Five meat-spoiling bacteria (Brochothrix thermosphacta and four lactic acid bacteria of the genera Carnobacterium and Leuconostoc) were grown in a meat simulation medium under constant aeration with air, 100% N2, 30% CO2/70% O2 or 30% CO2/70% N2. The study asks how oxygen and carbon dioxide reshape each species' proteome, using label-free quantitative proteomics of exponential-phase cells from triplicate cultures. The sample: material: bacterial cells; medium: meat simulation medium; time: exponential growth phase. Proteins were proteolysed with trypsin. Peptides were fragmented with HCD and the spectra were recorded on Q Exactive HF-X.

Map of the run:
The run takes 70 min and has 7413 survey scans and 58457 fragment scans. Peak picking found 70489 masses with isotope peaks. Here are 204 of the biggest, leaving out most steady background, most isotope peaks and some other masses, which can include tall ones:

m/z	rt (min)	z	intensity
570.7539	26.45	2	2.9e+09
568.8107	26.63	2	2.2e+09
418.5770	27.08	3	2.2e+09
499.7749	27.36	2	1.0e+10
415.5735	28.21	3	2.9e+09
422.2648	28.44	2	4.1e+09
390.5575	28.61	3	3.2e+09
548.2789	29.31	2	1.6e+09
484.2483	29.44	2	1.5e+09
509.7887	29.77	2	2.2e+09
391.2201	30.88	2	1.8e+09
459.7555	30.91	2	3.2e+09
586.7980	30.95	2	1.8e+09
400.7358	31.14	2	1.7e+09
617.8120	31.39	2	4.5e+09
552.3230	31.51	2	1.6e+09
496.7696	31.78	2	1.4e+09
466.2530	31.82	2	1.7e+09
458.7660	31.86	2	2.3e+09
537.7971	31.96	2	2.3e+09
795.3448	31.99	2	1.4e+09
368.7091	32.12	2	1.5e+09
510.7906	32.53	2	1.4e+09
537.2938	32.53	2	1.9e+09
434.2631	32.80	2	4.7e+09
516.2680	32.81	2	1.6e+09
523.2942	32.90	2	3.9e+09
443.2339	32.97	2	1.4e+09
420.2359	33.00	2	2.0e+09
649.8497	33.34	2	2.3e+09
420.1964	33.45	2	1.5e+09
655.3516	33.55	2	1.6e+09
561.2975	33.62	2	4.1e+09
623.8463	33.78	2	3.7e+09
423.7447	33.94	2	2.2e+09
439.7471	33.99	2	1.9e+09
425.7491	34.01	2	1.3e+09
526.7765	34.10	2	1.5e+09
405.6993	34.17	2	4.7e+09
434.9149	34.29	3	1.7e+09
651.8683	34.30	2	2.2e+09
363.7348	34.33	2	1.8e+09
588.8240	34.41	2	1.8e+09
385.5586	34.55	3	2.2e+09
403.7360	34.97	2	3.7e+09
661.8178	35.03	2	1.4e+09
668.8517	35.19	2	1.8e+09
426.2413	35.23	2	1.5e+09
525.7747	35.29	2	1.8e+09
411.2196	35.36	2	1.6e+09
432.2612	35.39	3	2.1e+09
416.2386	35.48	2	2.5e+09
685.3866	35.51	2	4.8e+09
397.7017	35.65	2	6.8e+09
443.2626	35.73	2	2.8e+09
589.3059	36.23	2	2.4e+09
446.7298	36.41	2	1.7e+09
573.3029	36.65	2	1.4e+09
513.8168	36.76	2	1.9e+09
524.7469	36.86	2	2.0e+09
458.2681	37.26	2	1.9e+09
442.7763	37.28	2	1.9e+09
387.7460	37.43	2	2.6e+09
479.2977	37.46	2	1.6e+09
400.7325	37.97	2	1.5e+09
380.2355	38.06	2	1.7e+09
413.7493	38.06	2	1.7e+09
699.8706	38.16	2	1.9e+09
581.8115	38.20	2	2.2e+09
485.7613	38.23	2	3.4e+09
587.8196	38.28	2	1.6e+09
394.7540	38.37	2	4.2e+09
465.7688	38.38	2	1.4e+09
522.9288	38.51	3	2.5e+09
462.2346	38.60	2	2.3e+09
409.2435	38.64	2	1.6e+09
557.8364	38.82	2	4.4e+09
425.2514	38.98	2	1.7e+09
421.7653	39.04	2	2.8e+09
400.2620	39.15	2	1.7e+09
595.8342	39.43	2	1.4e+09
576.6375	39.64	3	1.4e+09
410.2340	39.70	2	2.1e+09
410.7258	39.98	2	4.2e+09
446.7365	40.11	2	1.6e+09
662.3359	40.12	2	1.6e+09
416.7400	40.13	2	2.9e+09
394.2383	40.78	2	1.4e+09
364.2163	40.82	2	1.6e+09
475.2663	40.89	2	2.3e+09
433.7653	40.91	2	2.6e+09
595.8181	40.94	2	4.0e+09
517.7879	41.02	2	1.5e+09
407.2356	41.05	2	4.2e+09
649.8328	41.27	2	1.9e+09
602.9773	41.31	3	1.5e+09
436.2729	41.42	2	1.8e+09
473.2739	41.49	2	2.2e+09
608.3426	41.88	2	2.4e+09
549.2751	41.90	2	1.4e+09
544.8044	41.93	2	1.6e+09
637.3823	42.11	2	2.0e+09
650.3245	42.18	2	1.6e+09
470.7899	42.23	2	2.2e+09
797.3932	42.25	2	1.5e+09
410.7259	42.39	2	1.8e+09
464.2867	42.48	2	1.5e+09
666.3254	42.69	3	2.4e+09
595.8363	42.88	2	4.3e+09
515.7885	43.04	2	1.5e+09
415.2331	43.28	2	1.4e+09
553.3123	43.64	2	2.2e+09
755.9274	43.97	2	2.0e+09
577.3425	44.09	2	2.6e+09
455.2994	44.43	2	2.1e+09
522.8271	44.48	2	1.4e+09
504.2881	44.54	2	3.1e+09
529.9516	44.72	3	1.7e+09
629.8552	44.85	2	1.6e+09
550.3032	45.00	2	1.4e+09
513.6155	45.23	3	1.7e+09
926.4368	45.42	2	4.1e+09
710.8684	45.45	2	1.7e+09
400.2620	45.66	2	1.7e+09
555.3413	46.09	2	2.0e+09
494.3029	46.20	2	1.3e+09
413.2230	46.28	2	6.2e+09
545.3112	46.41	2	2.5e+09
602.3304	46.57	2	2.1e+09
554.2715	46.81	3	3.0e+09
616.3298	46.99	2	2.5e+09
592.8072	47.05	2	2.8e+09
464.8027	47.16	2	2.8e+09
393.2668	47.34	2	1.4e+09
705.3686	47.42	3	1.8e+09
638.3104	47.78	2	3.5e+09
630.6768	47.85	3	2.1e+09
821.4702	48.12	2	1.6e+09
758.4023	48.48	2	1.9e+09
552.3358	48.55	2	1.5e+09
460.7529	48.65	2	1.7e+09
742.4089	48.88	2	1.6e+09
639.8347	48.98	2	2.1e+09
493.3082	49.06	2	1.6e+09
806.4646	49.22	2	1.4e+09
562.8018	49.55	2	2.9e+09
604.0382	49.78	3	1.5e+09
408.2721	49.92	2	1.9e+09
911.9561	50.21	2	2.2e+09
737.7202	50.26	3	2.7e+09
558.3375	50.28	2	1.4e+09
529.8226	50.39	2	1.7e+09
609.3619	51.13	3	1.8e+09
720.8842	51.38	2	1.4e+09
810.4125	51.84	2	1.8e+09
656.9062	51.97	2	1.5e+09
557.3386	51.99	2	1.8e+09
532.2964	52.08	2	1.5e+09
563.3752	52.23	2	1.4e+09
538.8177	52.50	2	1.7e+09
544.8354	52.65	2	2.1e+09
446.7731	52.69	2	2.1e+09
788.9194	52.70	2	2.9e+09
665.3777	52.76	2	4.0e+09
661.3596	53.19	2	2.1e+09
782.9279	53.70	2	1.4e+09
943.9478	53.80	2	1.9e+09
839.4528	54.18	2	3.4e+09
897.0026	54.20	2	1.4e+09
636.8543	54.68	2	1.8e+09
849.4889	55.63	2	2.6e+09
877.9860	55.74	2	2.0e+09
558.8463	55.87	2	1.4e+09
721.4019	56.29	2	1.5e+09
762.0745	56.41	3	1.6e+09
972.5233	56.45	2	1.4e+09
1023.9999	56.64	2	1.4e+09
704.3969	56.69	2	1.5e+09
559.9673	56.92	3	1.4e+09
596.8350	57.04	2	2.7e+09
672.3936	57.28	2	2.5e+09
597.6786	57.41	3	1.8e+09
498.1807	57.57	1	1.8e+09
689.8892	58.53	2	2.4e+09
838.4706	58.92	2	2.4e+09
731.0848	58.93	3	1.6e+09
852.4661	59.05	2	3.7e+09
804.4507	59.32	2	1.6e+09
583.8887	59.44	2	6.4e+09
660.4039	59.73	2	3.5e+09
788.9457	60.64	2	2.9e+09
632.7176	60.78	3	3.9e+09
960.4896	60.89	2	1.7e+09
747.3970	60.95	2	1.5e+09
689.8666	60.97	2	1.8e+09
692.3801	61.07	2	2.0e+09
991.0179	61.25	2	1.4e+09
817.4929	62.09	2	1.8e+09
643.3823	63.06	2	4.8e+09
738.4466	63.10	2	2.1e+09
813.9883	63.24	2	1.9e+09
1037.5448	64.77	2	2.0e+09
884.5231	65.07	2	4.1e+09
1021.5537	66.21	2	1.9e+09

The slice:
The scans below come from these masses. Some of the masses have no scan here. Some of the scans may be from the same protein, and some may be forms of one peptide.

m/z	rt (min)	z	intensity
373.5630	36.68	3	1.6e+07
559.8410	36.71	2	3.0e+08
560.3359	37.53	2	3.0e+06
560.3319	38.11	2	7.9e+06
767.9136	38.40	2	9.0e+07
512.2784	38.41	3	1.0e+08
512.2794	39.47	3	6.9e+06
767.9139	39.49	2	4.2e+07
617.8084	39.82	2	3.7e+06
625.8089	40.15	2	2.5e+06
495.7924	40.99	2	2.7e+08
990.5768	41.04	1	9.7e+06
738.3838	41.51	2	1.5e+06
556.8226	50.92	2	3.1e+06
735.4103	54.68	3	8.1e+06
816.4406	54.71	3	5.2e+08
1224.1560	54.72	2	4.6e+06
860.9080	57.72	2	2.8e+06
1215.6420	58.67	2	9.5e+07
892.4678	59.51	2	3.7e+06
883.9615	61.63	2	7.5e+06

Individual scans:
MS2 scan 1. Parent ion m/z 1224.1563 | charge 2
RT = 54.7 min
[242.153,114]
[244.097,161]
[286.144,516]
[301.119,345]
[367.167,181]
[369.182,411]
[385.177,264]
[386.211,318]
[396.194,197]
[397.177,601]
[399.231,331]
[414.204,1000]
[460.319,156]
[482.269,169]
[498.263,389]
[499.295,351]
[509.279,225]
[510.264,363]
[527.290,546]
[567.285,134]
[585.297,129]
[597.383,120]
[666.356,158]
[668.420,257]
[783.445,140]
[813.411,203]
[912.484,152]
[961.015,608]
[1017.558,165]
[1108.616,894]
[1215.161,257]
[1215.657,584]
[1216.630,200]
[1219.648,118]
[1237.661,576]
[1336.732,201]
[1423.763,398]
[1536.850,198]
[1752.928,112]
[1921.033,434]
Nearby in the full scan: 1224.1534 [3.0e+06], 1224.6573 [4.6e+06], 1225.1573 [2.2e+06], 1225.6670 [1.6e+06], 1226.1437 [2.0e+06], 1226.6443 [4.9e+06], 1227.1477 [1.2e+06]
Interpretation: QDGLLPASELSVEPVEDAHTLVK
Certainty: 99%
From: 30S ribosomal protein S1 (rpfA, A0A1D2LUN4)
Ion assignments:
- 244.097: b2
- 286.144: int. DGL
- 301.119: b3
- 385.177: int. PASE
- 386.211: a4
- 396.194: b4-H2O
- 397.177: b4-NH3
- 399.231: int. DGLL
- 414.204: b4
- 460.319: y4
- 498.263: int. PASEL
- 499.295: a5
- 509.279: b5-H2O
- 510.264: b5-NH3
- 527.290: b5
- 585.297: int. PASELS
- 597.383: y5
- 668.420: y6
- 783.445: y7
- 912.484: y8
- 961.015: y18²⁺
- 1017.558: y19²⁺
- 1108.616: y10
- 1219.648: y11-H2O
- 1237.661: y11
- 1336.732: y12
- 1423.763: y13
- 1536.850: y14
- 1752.928: y16
- 1921.033: y18

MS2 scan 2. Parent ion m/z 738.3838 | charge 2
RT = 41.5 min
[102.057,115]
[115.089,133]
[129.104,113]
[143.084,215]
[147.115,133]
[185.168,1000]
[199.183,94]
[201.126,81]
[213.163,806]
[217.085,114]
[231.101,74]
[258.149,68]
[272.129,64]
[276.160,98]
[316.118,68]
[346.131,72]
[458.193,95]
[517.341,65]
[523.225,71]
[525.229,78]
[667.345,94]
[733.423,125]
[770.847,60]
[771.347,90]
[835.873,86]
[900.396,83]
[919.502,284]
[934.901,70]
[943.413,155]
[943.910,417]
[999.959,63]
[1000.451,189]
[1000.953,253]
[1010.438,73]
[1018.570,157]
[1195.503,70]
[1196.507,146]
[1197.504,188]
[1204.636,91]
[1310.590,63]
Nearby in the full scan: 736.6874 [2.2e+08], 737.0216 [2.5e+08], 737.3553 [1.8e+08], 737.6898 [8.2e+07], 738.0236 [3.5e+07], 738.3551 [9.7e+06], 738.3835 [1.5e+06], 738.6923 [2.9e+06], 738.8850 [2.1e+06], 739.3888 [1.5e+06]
Interpretation: AAEGEVWTDLKEK
Certainty: 99%
From: 30S ribosomal protein S1 (rpfA, A0A1D2LUN4)
Ion assignments:
- 102.057: Imm-E
- 115.089: a2
- 129.104: y1-H2O
- 143.084: b2
- 147.115: y1
- 258.149: y2-H2O
- 272.129: b3
- 276.160: y2
- 316.118: int. EGE
- 458.193: b5
- 517.341: y4
- 667.345: y11²⁺
- 733.423: y6
- 919.502: y7
- 1018.570: y8
- 1204.636: y10

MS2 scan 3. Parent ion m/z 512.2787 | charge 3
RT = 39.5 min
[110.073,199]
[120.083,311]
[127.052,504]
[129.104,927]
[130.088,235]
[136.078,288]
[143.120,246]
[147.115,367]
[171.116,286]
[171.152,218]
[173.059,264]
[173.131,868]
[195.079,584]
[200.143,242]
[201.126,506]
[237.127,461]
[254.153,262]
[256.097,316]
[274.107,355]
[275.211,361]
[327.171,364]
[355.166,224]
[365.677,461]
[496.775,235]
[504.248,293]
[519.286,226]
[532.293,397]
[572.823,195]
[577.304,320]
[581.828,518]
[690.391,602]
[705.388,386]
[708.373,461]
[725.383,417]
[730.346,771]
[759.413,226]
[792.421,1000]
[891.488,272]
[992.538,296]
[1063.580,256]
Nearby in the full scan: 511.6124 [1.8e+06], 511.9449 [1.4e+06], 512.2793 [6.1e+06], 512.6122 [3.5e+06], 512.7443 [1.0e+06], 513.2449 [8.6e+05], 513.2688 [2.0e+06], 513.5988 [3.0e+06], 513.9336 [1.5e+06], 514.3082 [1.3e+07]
Interpretation: GDTVVATVSSVEDKK
Certainty: 99%
From: 30S ribosomal protein S1 (rpfA, A0A1D2LUN4)
Ion assignments:
- 129.104: y1-H2O
- 130.088: y1-NH3
- 143.120: int. VA-CO
- 147.115: y1
- 171.116: int. VA
- 173.059: b2
- 173.131: int. TV-CO
- 201.126: int. TV
- 256.097: b3-H2O
- 274.107: b3
- 275.211: y2
- 355.166: b4-H2O
- 496.775: y9²⁺
- 519.286: y4
- 532.293: y10²⁺
- 572.823: y11-H2O²⁺
- 581.828: y11²⁺
- 705.388: y6
- 792.421: y7
- 891.488: y8
- 992.538: y9
- 1063.580: y10
Probably mixed in: KYADVIIPEGGENK/3 at m/z 511.61, with y5 504.248, b5 577.304, b6 690.391, y7 730.346

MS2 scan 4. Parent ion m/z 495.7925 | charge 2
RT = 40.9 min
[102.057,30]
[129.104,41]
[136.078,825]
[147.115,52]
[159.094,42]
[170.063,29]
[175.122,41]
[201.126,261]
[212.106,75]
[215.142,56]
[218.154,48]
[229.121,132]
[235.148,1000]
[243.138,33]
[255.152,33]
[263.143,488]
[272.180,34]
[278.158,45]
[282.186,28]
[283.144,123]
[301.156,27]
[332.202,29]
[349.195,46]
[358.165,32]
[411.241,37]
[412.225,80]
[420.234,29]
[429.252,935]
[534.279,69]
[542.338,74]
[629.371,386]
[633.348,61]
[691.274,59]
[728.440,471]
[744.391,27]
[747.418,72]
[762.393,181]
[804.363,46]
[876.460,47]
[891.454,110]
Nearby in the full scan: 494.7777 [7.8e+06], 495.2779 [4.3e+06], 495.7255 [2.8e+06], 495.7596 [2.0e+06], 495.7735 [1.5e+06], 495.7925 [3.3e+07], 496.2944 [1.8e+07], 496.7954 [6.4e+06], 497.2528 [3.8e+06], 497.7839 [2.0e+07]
Interpretation: VYVSIPNAK
Certainty: 99%
From: 30S ribosomal protein S1 (rpfA, A0A1D2LUN4)
Ion assignments:
- 129.104: y1-H2O
- 136.078: Imm-Y
- 147.115: y1
- 201.126: y2-NH3
- 212.106: int. PN
- 218.154: y2
- 235.148: a2
- 263.143: b2
- 283.144: int. PNA
- 411.241: y4-H2O
- 412.225: y4-NH3
- 429.252: y4
- 542.338: y5
- 629.371: y6
- 728.440: y7

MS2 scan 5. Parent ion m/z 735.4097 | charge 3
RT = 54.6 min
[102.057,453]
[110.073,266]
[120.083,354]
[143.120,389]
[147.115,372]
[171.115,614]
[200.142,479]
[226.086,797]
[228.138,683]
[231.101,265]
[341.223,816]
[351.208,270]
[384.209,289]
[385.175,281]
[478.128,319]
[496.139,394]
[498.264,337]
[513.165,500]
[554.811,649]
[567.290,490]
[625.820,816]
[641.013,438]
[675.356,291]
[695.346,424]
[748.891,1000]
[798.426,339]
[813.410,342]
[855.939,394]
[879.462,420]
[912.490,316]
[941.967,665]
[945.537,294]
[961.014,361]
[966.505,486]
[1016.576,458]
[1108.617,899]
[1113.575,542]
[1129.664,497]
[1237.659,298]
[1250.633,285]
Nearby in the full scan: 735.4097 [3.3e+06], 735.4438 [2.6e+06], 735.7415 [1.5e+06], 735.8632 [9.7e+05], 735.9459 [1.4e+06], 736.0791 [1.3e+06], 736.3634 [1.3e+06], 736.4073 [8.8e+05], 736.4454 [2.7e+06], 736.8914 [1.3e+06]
Relative to scan 1, the neutral mass is about 243.09 Da lighter. The peaks in common include scan 1's y8, y10, y11 and y18²⁺. Shifted by that mass: that scan's b4 to 171.115 (b2 here).
Interpretation: GLLPASELSVEPVEDAHTLVK
Certainty: 90%
From: 30S ribosomal protein S1 (rpfA, A0A1D2LUN4)
Ion assignments:
- 102.057: Imm-E
- 110.073: Imm-H
- 143.120: a2
- 147.115: y1
- 171.115: b2
- 385.175: int. PASE
- 498.264: int. PASEL
- 554.811: y10²⁺
- 641.013: y18³⁺
- 912.490: y8
- 961.014: y18²⁺
- 1108.617: y10
- 1237.659: y11

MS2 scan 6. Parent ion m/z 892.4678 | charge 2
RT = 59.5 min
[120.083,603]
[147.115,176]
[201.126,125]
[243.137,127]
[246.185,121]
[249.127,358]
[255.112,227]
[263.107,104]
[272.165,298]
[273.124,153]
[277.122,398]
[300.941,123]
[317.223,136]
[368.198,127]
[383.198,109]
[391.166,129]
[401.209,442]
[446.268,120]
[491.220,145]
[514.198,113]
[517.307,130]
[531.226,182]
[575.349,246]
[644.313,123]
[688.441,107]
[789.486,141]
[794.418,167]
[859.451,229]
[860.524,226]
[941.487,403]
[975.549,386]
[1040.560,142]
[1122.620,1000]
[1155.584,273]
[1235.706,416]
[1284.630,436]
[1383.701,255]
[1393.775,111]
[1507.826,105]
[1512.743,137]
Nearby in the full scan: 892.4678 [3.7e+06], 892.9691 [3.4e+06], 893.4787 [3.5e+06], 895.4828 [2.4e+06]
Interpretation: FENGTIFDATITEVVK
Certainty: 90%
From: 30S ribosomal protein S1 (rpfA, A0A1D2LUN4)
Ion assignments:
- 120.083: Imm-F
- 147.115: y1
- 246.185: y2
- 249.127: a2
- 255.112: int. NGT-H2O
- 263.107: int. FD
- 272.165: int. GTI
- 273.124: int. NGT
- 277.122: b2
- 391.166: b3
- 401.209: int. DATI
- 531.226: b5-H2O
- 575.349: y5
- 644.313: b6-H2O
- 688.441: y6
- 789.486: y7
- 860.524: y8
- 975.549: y9
- 1122.620: y10
- 1235.706: y11
- 1393.775: y13
- 1507.826: y14

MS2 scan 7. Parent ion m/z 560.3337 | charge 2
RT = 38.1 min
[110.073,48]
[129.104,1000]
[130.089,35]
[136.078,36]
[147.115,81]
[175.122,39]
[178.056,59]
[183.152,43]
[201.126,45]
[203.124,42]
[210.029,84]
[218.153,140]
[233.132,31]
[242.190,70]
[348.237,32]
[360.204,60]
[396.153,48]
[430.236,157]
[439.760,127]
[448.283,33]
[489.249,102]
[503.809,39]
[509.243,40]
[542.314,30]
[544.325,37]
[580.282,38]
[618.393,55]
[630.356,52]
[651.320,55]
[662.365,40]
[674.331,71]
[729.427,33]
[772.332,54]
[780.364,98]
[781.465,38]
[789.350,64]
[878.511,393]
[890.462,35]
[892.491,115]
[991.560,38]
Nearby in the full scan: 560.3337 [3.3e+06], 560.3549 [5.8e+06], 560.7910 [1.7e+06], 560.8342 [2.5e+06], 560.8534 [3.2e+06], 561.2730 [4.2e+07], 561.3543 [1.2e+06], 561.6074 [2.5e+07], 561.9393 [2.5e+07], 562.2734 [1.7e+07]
Interpretation: KVYVSIPN(+0.98)AK
Certainty: 98%
From: 30S ribosomal protein S1 (rpfA, A0A1D2LUN4)
Ion assignments:
- 129.104: y1-H2O
- 130.089: y1-NH3
- 136.078: Imm-Y
- 147.115: y1
- 201.126: y2-NH3
- 218.153: y2
- 430.236: y4
- 630.356: y6
- 729.427: y7
- 892.491: y8
- 991.560: y9

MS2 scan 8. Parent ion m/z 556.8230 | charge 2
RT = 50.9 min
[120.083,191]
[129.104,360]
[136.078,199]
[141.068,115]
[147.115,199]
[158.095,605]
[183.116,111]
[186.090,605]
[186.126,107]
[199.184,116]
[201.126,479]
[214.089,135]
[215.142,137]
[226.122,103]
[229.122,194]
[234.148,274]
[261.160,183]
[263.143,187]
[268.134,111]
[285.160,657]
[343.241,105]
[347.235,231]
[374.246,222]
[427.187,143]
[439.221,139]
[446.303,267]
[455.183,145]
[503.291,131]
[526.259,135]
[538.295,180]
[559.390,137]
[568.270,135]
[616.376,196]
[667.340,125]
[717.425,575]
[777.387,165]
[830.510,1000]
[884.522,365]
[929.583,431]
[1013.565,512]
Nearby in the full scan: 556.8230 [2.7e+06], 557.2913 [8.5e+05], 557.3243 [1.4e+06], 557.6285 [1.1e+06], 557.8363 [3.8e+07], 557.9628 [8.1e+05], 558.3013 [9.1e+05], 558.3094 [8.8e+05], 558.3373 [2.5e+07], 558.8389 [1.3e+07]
Interpretation: VED(-18.01)DLIVLSK
Certainty: 45%
Runners-up: VEDD(-18.01)LIVLSK, probability 45%
Same sequence; the site is what is uncertain.
From: 30S ribosomal protein S1 (rpfA, A0A1D2LUN4)
Ion assignments under the best match:
- 129.104: y1-H2O
- 147.115: y1
- 201.126: a2
- 229.122: b2
- 234.148: y2
- 347.235: y3
- 446.303: y4
- 455.183: int. ED(-18.01)DL
- 559.390: y5
- 667.340: b6
- 884.522: y8
- 1013.565: y9

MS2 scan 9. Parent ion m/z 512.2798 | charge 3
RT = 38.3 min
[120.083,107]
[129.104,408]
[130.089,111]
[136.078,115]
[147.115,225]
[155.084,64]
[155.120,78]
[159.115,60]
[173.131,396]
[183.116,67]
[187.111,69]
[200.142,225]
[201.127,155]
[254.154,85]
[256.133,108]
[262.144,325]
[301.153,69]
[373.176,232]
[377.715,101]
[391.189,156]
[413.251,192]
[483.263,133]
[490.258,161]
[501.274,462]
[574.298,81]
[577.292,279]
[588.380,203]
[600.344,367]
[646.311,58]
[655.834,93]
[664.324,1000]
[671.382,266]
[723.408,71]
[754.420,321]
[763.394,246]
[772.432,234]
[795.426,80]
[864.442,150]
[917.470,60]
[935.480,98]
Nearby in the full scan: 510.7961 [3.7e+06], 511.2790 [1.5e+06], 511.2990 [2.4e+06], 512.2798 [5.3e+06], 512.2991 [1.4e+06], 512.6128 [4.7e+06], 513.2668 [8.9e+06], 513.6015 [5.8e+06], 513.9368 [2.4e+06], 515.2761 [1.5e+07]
Interpretation: KGDTVVATVSSVEDK
Certainty: 99%
From: 30S ribosomal protein S1 (rpfA, A0A1D2LUN4)
Ion assignments:
- 129.104: y1-H2O
- 130.089: y1-NH3
- 147.115: y1
- 159.115: int. VS-CO
- 173.131: int. TV-CO
- 183.116: int. TV-H2O
- 187.111: int. VS
- 201.127: int. TV
- 262.144: y2
- 301.153: b3
- 373.176: y3-H2O
- 377.715: b8-H2O²⁺
- 391.189: y3
- 483.263: b5-H2O
- 490.258: y4
- 501.274: b5
- 577.292: y5
- 600.344: b6
- 646.311: y6-H2O
- 664.324: y6
- 671.382: b7
- 754.420: b8-H2O
- 763.394: y7
- 772.432: b8
- 864.442: y8
- 917.470: y9-H2O
- 935.480: y9

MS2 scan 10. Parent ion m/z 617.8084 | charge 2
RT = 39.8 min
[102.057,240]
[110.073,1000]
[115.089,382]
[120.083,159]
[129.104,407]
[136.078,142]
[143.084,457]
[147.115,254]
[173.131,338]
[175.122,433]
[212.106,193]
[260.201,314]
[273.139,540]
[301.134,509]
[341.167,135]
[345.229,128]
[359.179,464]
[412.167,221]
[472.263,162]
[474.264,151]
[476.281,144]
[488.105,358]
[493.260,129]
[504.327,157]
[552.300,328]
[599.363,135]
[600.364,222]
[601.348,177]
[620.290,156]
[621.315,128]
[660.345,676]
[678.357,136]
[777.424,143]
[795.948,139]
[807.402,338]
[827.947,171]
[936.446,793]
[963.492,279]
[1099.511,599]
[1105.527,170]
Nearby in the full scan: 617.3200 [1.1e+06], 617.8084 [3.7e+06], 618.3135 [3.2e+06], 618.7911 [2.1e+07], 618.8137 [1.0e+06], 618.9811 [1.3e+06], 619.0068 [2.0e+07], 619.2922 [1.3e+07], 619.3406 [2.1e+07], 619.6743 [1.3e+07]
Relative to scan 2, the neutral mass is about 241.15 Da lighter. Shared peaks include that scan's b2 and y1. Moved by the same mass: scan 2's y7 to 678.357 (y5 here), y8 to 777.424 (y6 here), y10 to 963.492 (y8 here).
Interpretation: AAEGEVW(+15.99)TDLK
Certainty: 75%
From: 30S ribosomal protein S1 (rpfA, A0A1D2LUN4), if the peptide is right
Ion assignments:
- 102.057: Imm-E
- 115.089: a2
- 129.104: y1-H2O
- 143.084: b2
- 147.115: y1
- 260.201: y2
- 476.281: y4
- 660.345: y5-H2O
- 678.357: y5
- 777.424: y6
- 963.492: y8

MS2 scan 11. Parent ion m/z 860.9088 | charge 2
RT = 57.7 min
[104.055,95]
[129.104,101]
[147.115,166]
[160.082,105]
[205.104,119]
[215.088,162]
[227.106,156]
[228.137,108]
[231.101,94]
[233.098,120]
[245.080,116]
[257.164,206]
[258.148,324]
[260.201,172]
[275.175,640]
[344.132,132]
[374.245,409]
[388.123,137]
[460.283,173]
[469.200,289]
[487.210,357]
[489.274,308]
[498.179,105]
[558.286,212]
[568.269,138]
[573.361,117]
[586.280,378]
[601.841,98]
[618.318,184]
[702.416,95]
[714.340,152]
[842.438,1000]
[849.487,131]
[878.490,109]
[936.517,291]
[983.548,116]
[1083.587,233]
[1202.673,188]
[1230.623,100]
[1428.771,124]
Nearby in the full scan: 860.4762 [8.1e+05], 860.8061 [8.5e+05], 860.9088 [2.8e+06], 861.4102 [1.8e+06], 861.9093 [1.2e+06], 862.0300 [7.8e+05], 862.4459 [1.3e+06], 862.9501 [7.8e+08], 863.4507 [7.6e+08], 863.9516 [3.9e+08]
Interpretation: MTEEM(+15.99)FSFEIAELK
Certainty: 99%
From: 30S ribosomal protein S1 (rpfA, A0A1D2LUN4)
Ion assignments:
- 104.055: Imm-M
- 129.104: y1-H2O
- 147.115: y1
- 205.104: a2
- 215.088: b2-H2O
- 233.098: b2
- 260.201: y2
- 344.132: b3-H2O
- 460.283: y4
- 702.416: y6
- 849.487: y7
- 936.517: y8
- 1083.587: y9
- 1230.623: y10

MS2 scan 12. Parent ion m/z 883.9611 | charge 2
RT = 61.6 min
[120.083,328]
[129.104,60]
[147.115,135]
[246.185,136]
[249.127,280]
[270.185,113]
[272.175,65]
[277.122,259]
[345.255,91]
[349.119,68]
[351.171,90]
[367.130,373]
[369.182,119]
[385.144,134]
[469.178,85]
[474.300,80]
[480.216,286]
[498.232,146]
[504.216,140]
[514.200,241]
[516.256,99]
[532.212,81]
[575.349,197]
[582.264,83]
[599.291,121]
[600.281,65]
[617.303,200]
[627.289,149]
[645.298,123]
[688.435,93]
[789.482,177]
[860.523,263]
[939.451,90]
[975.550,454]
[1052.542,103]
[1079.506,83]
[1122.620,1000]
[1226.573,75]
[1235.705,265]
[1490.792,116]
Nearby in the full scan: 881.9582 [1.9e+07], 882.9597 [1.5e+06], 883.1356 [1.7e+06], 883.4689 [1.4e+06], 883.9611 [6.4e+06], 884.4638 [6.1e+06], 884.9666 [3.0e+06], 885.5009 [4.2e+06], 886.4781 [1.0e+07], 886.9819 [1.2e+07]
Compared with scan 6, this peptide measures about 17.01 Da lighter. Recurring here: scan 6's y2, y5, y6, y7, y8, y9, y10 and y11. Moved by the same mass: scan 6's y14 to 1490.792.
Interpretation: FEN(-17.03)GTIFDATITEVVK
Certainty: 70%
From: 30S ribosomal protein S1 (rpfA, A0A1D2LUN4), if the peptide is right
Ion assignments:
- 120.083: Imm-F
- 129.104: y1-H2O
- 147.115: y1
- 246.185: y2
- 249.127: a2
- 277.122: b2
- 345.255: y3
- 369.182: int. N(-17.03)GTI
- 385.144: int. EN(-17.03)GT
- 474.300: y4
- 504.216: a5
- 514.200: b5-H2O
- 532.212: b5
- 575.349: y5
- 617.303: a6
- 627.289: b6-H2O
- 645.298: b6
- 688.435: y6
- 789.482: y7
- 860.523: y8
- 975.550: y9
- 1122.620: y10
- 1235.705: y11
- 1490.792: y14

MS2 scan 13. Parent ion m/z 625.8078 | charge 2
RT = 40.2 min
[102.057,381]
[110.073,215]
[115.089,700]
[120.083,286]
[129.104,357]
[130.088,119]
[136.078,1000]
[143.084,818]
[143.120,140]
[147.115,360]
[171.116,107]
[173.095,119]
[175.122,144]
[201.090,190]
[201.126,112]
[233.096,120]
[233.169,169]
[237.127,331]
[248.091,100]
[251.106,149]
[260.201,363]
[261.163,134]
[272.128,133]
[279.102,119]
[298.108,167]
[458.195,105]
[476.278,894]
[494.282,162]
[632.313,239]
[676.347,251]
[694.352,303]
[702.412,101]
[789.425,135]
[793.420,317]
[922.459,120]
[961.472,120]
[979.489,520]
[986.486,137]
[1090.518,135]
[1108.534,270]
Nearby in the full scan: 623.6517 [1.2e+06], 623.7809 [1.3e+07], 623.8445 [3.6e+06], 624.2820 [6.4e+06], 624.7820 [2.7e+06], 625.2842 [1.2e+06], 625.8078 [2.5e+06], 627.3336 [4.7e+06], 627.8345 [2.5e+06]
Against scan 2, this peptide measures about 225.15 Da lighter. Shared peaks include scan 2's b2, b3, b5 and y1. Shifted by that mass: scan 2's y7 to 694.352 (y5 here), y8 to 793.420 (y6 here), y10 to 979.489 (y8 here).
Interpretation: AAEGEVW(+31.99)TDLK
Certainty: 90%
From: 30S ribosomal protein S1 (rpfA, A0A1D2LUN4)
Ion assignments:
- 102.057: Imm-E
- 115.089: a2
- 129.104: y1-H2O
- 130.088: y1-NH3
- 143.084: b2
- 147.115: y1
- 173.095: int. AE-CO
- 201.090: int. AE
- 260.201: y2
- 272.128: b3
- 458.195: b5
- 476.278: y4
- 676.347: y5-H2O
- 694.352: y5
- 793.420: y6
- 922.459: y7
- 961.472: y8-H2O
- 979.489: y8
- 1090.518: y9-H2O
- 1108.534: y9

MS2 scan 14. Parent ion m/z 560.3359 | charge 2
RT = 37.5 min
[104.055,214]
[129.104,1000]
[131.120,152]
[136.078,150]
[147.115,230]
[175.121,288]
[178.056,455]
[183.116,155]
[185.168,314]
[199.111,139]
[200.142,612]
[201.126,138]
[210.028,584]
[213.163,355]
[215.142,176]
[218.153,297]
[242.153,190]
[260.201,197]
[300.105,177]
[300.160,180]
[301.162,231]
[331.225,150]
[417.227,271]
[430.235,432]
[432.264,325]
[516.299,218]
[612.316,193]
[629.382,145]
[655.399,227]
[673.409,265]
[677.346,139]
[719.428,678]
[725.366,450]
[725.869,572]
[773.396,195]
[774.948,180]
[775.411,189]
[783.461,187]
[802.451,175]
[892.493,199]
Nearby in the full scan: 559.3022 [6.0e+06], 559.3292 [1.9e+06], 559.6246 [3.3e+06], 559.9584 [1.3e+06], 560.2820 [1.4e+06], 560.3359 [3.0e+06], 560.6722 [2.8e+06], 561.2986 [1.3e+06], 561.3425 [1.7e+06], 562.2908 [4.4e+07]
Interpretation: KVYVSIPN(+0.98)AK
Certainty: 35%
From: 30S ribosomal protein S1 (rpfA, A0A1D2LUN4), if the peptide is right
Ion assignments:
- 136.078: Imm-Y
- 147.115: y1
- 201.126: y2-NH3
- 218.153: y2
- 430.235: y4
- 892.493: y8

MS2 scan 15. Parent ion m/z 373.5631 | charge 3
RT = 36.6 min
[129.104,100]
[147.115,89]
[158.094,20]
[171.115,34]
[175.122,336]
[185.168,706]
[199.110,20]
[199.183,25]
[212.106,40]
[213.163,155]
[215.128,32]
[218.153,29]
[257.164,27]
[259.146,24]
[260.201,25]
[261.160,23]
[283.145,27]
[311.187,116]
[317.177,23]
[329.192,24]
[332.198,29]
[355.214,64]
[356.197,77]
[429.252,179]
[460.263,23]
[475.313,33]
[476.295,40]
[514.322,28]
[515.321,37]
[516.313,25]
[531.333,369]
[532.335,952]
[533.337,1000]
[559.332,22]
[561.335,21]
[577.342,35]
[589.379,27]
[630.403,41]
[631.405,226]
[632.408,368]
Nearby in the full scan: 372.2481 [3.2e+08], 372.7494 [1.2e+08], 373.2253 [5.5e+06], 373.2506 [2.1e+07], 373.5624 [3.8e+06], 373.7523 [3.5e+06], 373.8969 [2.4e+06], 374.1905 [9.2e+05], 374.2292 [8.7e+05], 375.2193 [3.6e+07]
Against scan 7, this peptide measures about 0.99 Da lighter. Shared peaks include that scan's y1 and y2. Moved by the same mass: that scan's y4 to 429.252.
Interpretation: KVYVSIPNAK
Certainty: 90%
From: 30S ribosomal protein S1 (rpfA, A0A1D2LUN4)
Ion assignments:
- 129.104: y1-H2O
- 147.115: y1
- 215.128: y4²⁺
- 218.153: y2
- 332.198: y3
- 429.252: y4
- 559.332: b5-H2O
- 577.342: b5

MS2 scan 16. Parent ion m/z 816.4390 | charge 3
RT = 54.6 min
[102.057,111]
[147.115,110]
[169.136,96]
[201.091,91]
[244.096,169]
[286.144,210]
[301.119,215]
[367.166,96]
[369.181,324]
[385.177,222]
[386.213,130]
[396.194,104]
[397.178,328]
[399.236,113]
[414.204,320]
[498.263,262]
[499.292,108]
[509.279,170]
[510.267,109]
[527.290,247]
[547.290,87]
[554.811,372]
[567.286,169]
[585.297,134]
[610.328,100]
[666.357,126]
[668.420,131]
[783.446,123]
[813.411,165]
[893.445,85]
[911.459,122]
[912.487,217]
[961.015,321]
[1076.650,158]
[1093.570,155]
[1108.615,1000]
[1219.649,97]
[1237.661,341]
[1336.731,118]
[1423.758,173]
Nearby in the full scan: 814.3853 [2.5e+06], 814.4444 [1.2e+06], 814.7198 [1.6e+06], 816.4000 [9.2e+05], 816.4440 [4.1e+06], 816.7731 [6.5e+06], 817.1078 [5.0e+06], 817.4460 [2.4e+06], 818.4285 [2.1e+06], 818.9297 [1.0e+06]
Same neutral mass as scan 1, in a different charge state and at about the same time. Shared peaks include scan 1's y6, y7, y8, y10, y11, y12, y13 and y18²⁺.
Interpretation: QDGLLPASELSVEPVEDAHTLVK
Certainty: 99%
From: 30S ribosomal protein S1 (rpfA, A0A1D2LUN4)
Ion assignments:
- 102.057: Imm-E
- 147.115: y1
- 244.096: b2
- 286.144: int. DGL
- 301.119: b3
- 385.177: int. PASE
- 396.194: b4-H2O
- 397.178: b4-NH3
- 414.204: b4
- 498.263: int. PASEL
- 499.292: a5
- 509.279: b5-H2O
- 510.267: b5-NH3
- 527.290: b5
- 554.811: y10²⁺
- 585.297: int. PASELS
- 610.328: y11-H2O²⁺
- 668.420: y6
- 783.446: y7
- 893.445: b9-H2O
- 911.459: b9
- 912.487: y8
- 961.015: y18²⁺
- 1093.570: b11-H2O
- 1108.615: y10
- 1219.649: y11-H2O
- 1237.661: y11
- 1336.731: y12
- 1423.758: y13

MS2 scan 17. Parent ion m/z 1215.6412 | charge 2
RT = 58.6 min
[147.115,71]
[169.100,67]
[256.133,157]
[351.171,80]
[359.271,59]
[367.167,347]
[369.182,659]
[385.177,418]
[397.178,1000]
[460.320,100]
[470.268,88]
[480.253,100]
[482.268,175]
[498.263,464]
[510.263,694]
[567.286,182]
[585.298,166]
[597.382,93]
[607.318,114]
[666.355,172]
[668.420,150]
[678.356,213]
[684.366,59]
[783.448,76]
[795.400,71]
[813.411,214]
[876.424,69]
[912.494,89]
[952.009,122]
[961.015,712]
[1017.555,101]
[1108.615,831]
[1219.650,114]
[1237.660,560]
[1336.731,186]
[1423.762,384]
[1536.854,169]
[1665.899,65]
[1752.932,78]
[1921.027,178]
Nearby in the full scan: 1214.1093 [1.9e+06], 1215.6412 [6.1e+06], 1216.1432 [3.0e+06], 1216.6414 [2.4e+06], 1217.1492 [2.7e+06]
Relative to scan 16, the neutral mass is about 17.03 Da lighter. The peaks in common include scan 16's y6, y7, y8, y10, y11, y12, y13 and y18²⁺. Shifted by that mass: scan 16's b4 to 397.178, b5 to 510.263.
Interpretation: (-17.03)-QDGLLPASELSVEPVEDAHTLVK
Certainty: 99%
From: 30S ribosomal protein S1 (rpfA, A0A1D2LUN4)
Ion assignments:
- 147.115: y1
- 169.100: int. PA
- 256.133: int. PAS
- 359.271: y3
- 369.182: a4
- 385.177: int. PASE
- 397.178: b4
- 460.320: y4
- 482.268: a5
- 498.263: int. PASEL
- 510.263: b5
- 585.298: int. PASELS
- 597.382: y5
- 607.318: b6
- 668.420: y6
- 678.356: b7
- 783.448: y7
- 876.424: b9-H2O
- 912.494: y8
- 952.009: y18-H2O²⁺
- 961.015: y18²⁺
- 1017.555: y19²⁺
- 1108.615: y10
- 1219.650: y11-H2O
- 1237.660: y11
- 1336.731: y12
- 1423.762: y13
- 1536.854: y14
- 1665.899: y15
- 1752.932: y16
- 1921.027: y18

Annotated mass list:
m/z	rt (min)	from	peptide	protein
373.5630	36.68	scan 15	KVYVSIPNAK	rpfA
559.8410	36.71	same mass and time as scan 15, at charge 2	KVYVSIPNAK	rpfA
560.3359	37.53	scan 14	KVYVSIPN(+0.98)AK (only a guess)	rpfA, if the peptide is right
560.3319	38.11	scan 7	KVYVSIPN(+0.98)AK	rpfA
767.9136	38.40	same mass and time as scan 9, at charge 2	KGDTVVATVSSVEDK	rpfA
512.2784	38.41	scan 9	KGDTVVATVSSVEDK	rpfA
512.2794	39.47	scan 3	GDTVVATVSSVEDKK	rpfA
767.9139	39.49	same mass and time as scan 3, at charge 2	GDTVVATVSSVEDKK	rpfA
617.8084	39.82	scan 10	AAEGEVW(+15.99)TDLK (uncertain)	rpfA, if the peptide is right
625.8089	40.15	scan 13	AAEGEVW(+31.99)TDLK	rpfA
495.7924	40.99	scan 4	VYVSIPNAK	rpfA
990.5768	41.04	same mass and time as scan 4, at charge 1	VYVSIPNAK	rpfA
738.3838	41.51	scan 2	AAEGEVWTDLKEK	rpfA
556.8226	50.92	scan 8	VED(-18.01)DLIVLSK (site uncertain)	rpfA
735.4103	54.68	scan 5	GLLPASELSVEPVEDAHTLVK	rpfA
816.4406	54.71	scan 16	QDGLLPASELSVEPVEDAHTLVK	rpfA
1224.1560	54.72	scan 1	QDGLLPASELSVEPVEDAHTLVK	rpfA
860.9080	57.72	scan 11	MTEEM(+15.99)FSFEIAELK	rpfA
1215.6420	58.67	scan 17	(-17.03)-QDGLLPASELSVEPVEDAHTLVK	rpfA
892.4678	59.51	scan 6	FENGTIFDATITEVVK	rpfA
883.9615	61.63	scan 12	FEN(-17.03)GTIFDATITEVVK (uncertain)	rpfA, if the peptide is right

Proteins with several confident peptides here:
- Scans 1, 2, 3, 4, 5, 6, 7, 8, 9, 11, 13, 15, 16 and 17: 11 peptides of 30S ribosomal protein S1 (rpfA, A0A1D2LUN4). These scans cover residues 1-62, 74-83 and 86-114 of its 393 residues. Scans 10, 12 and 14 may belong here too.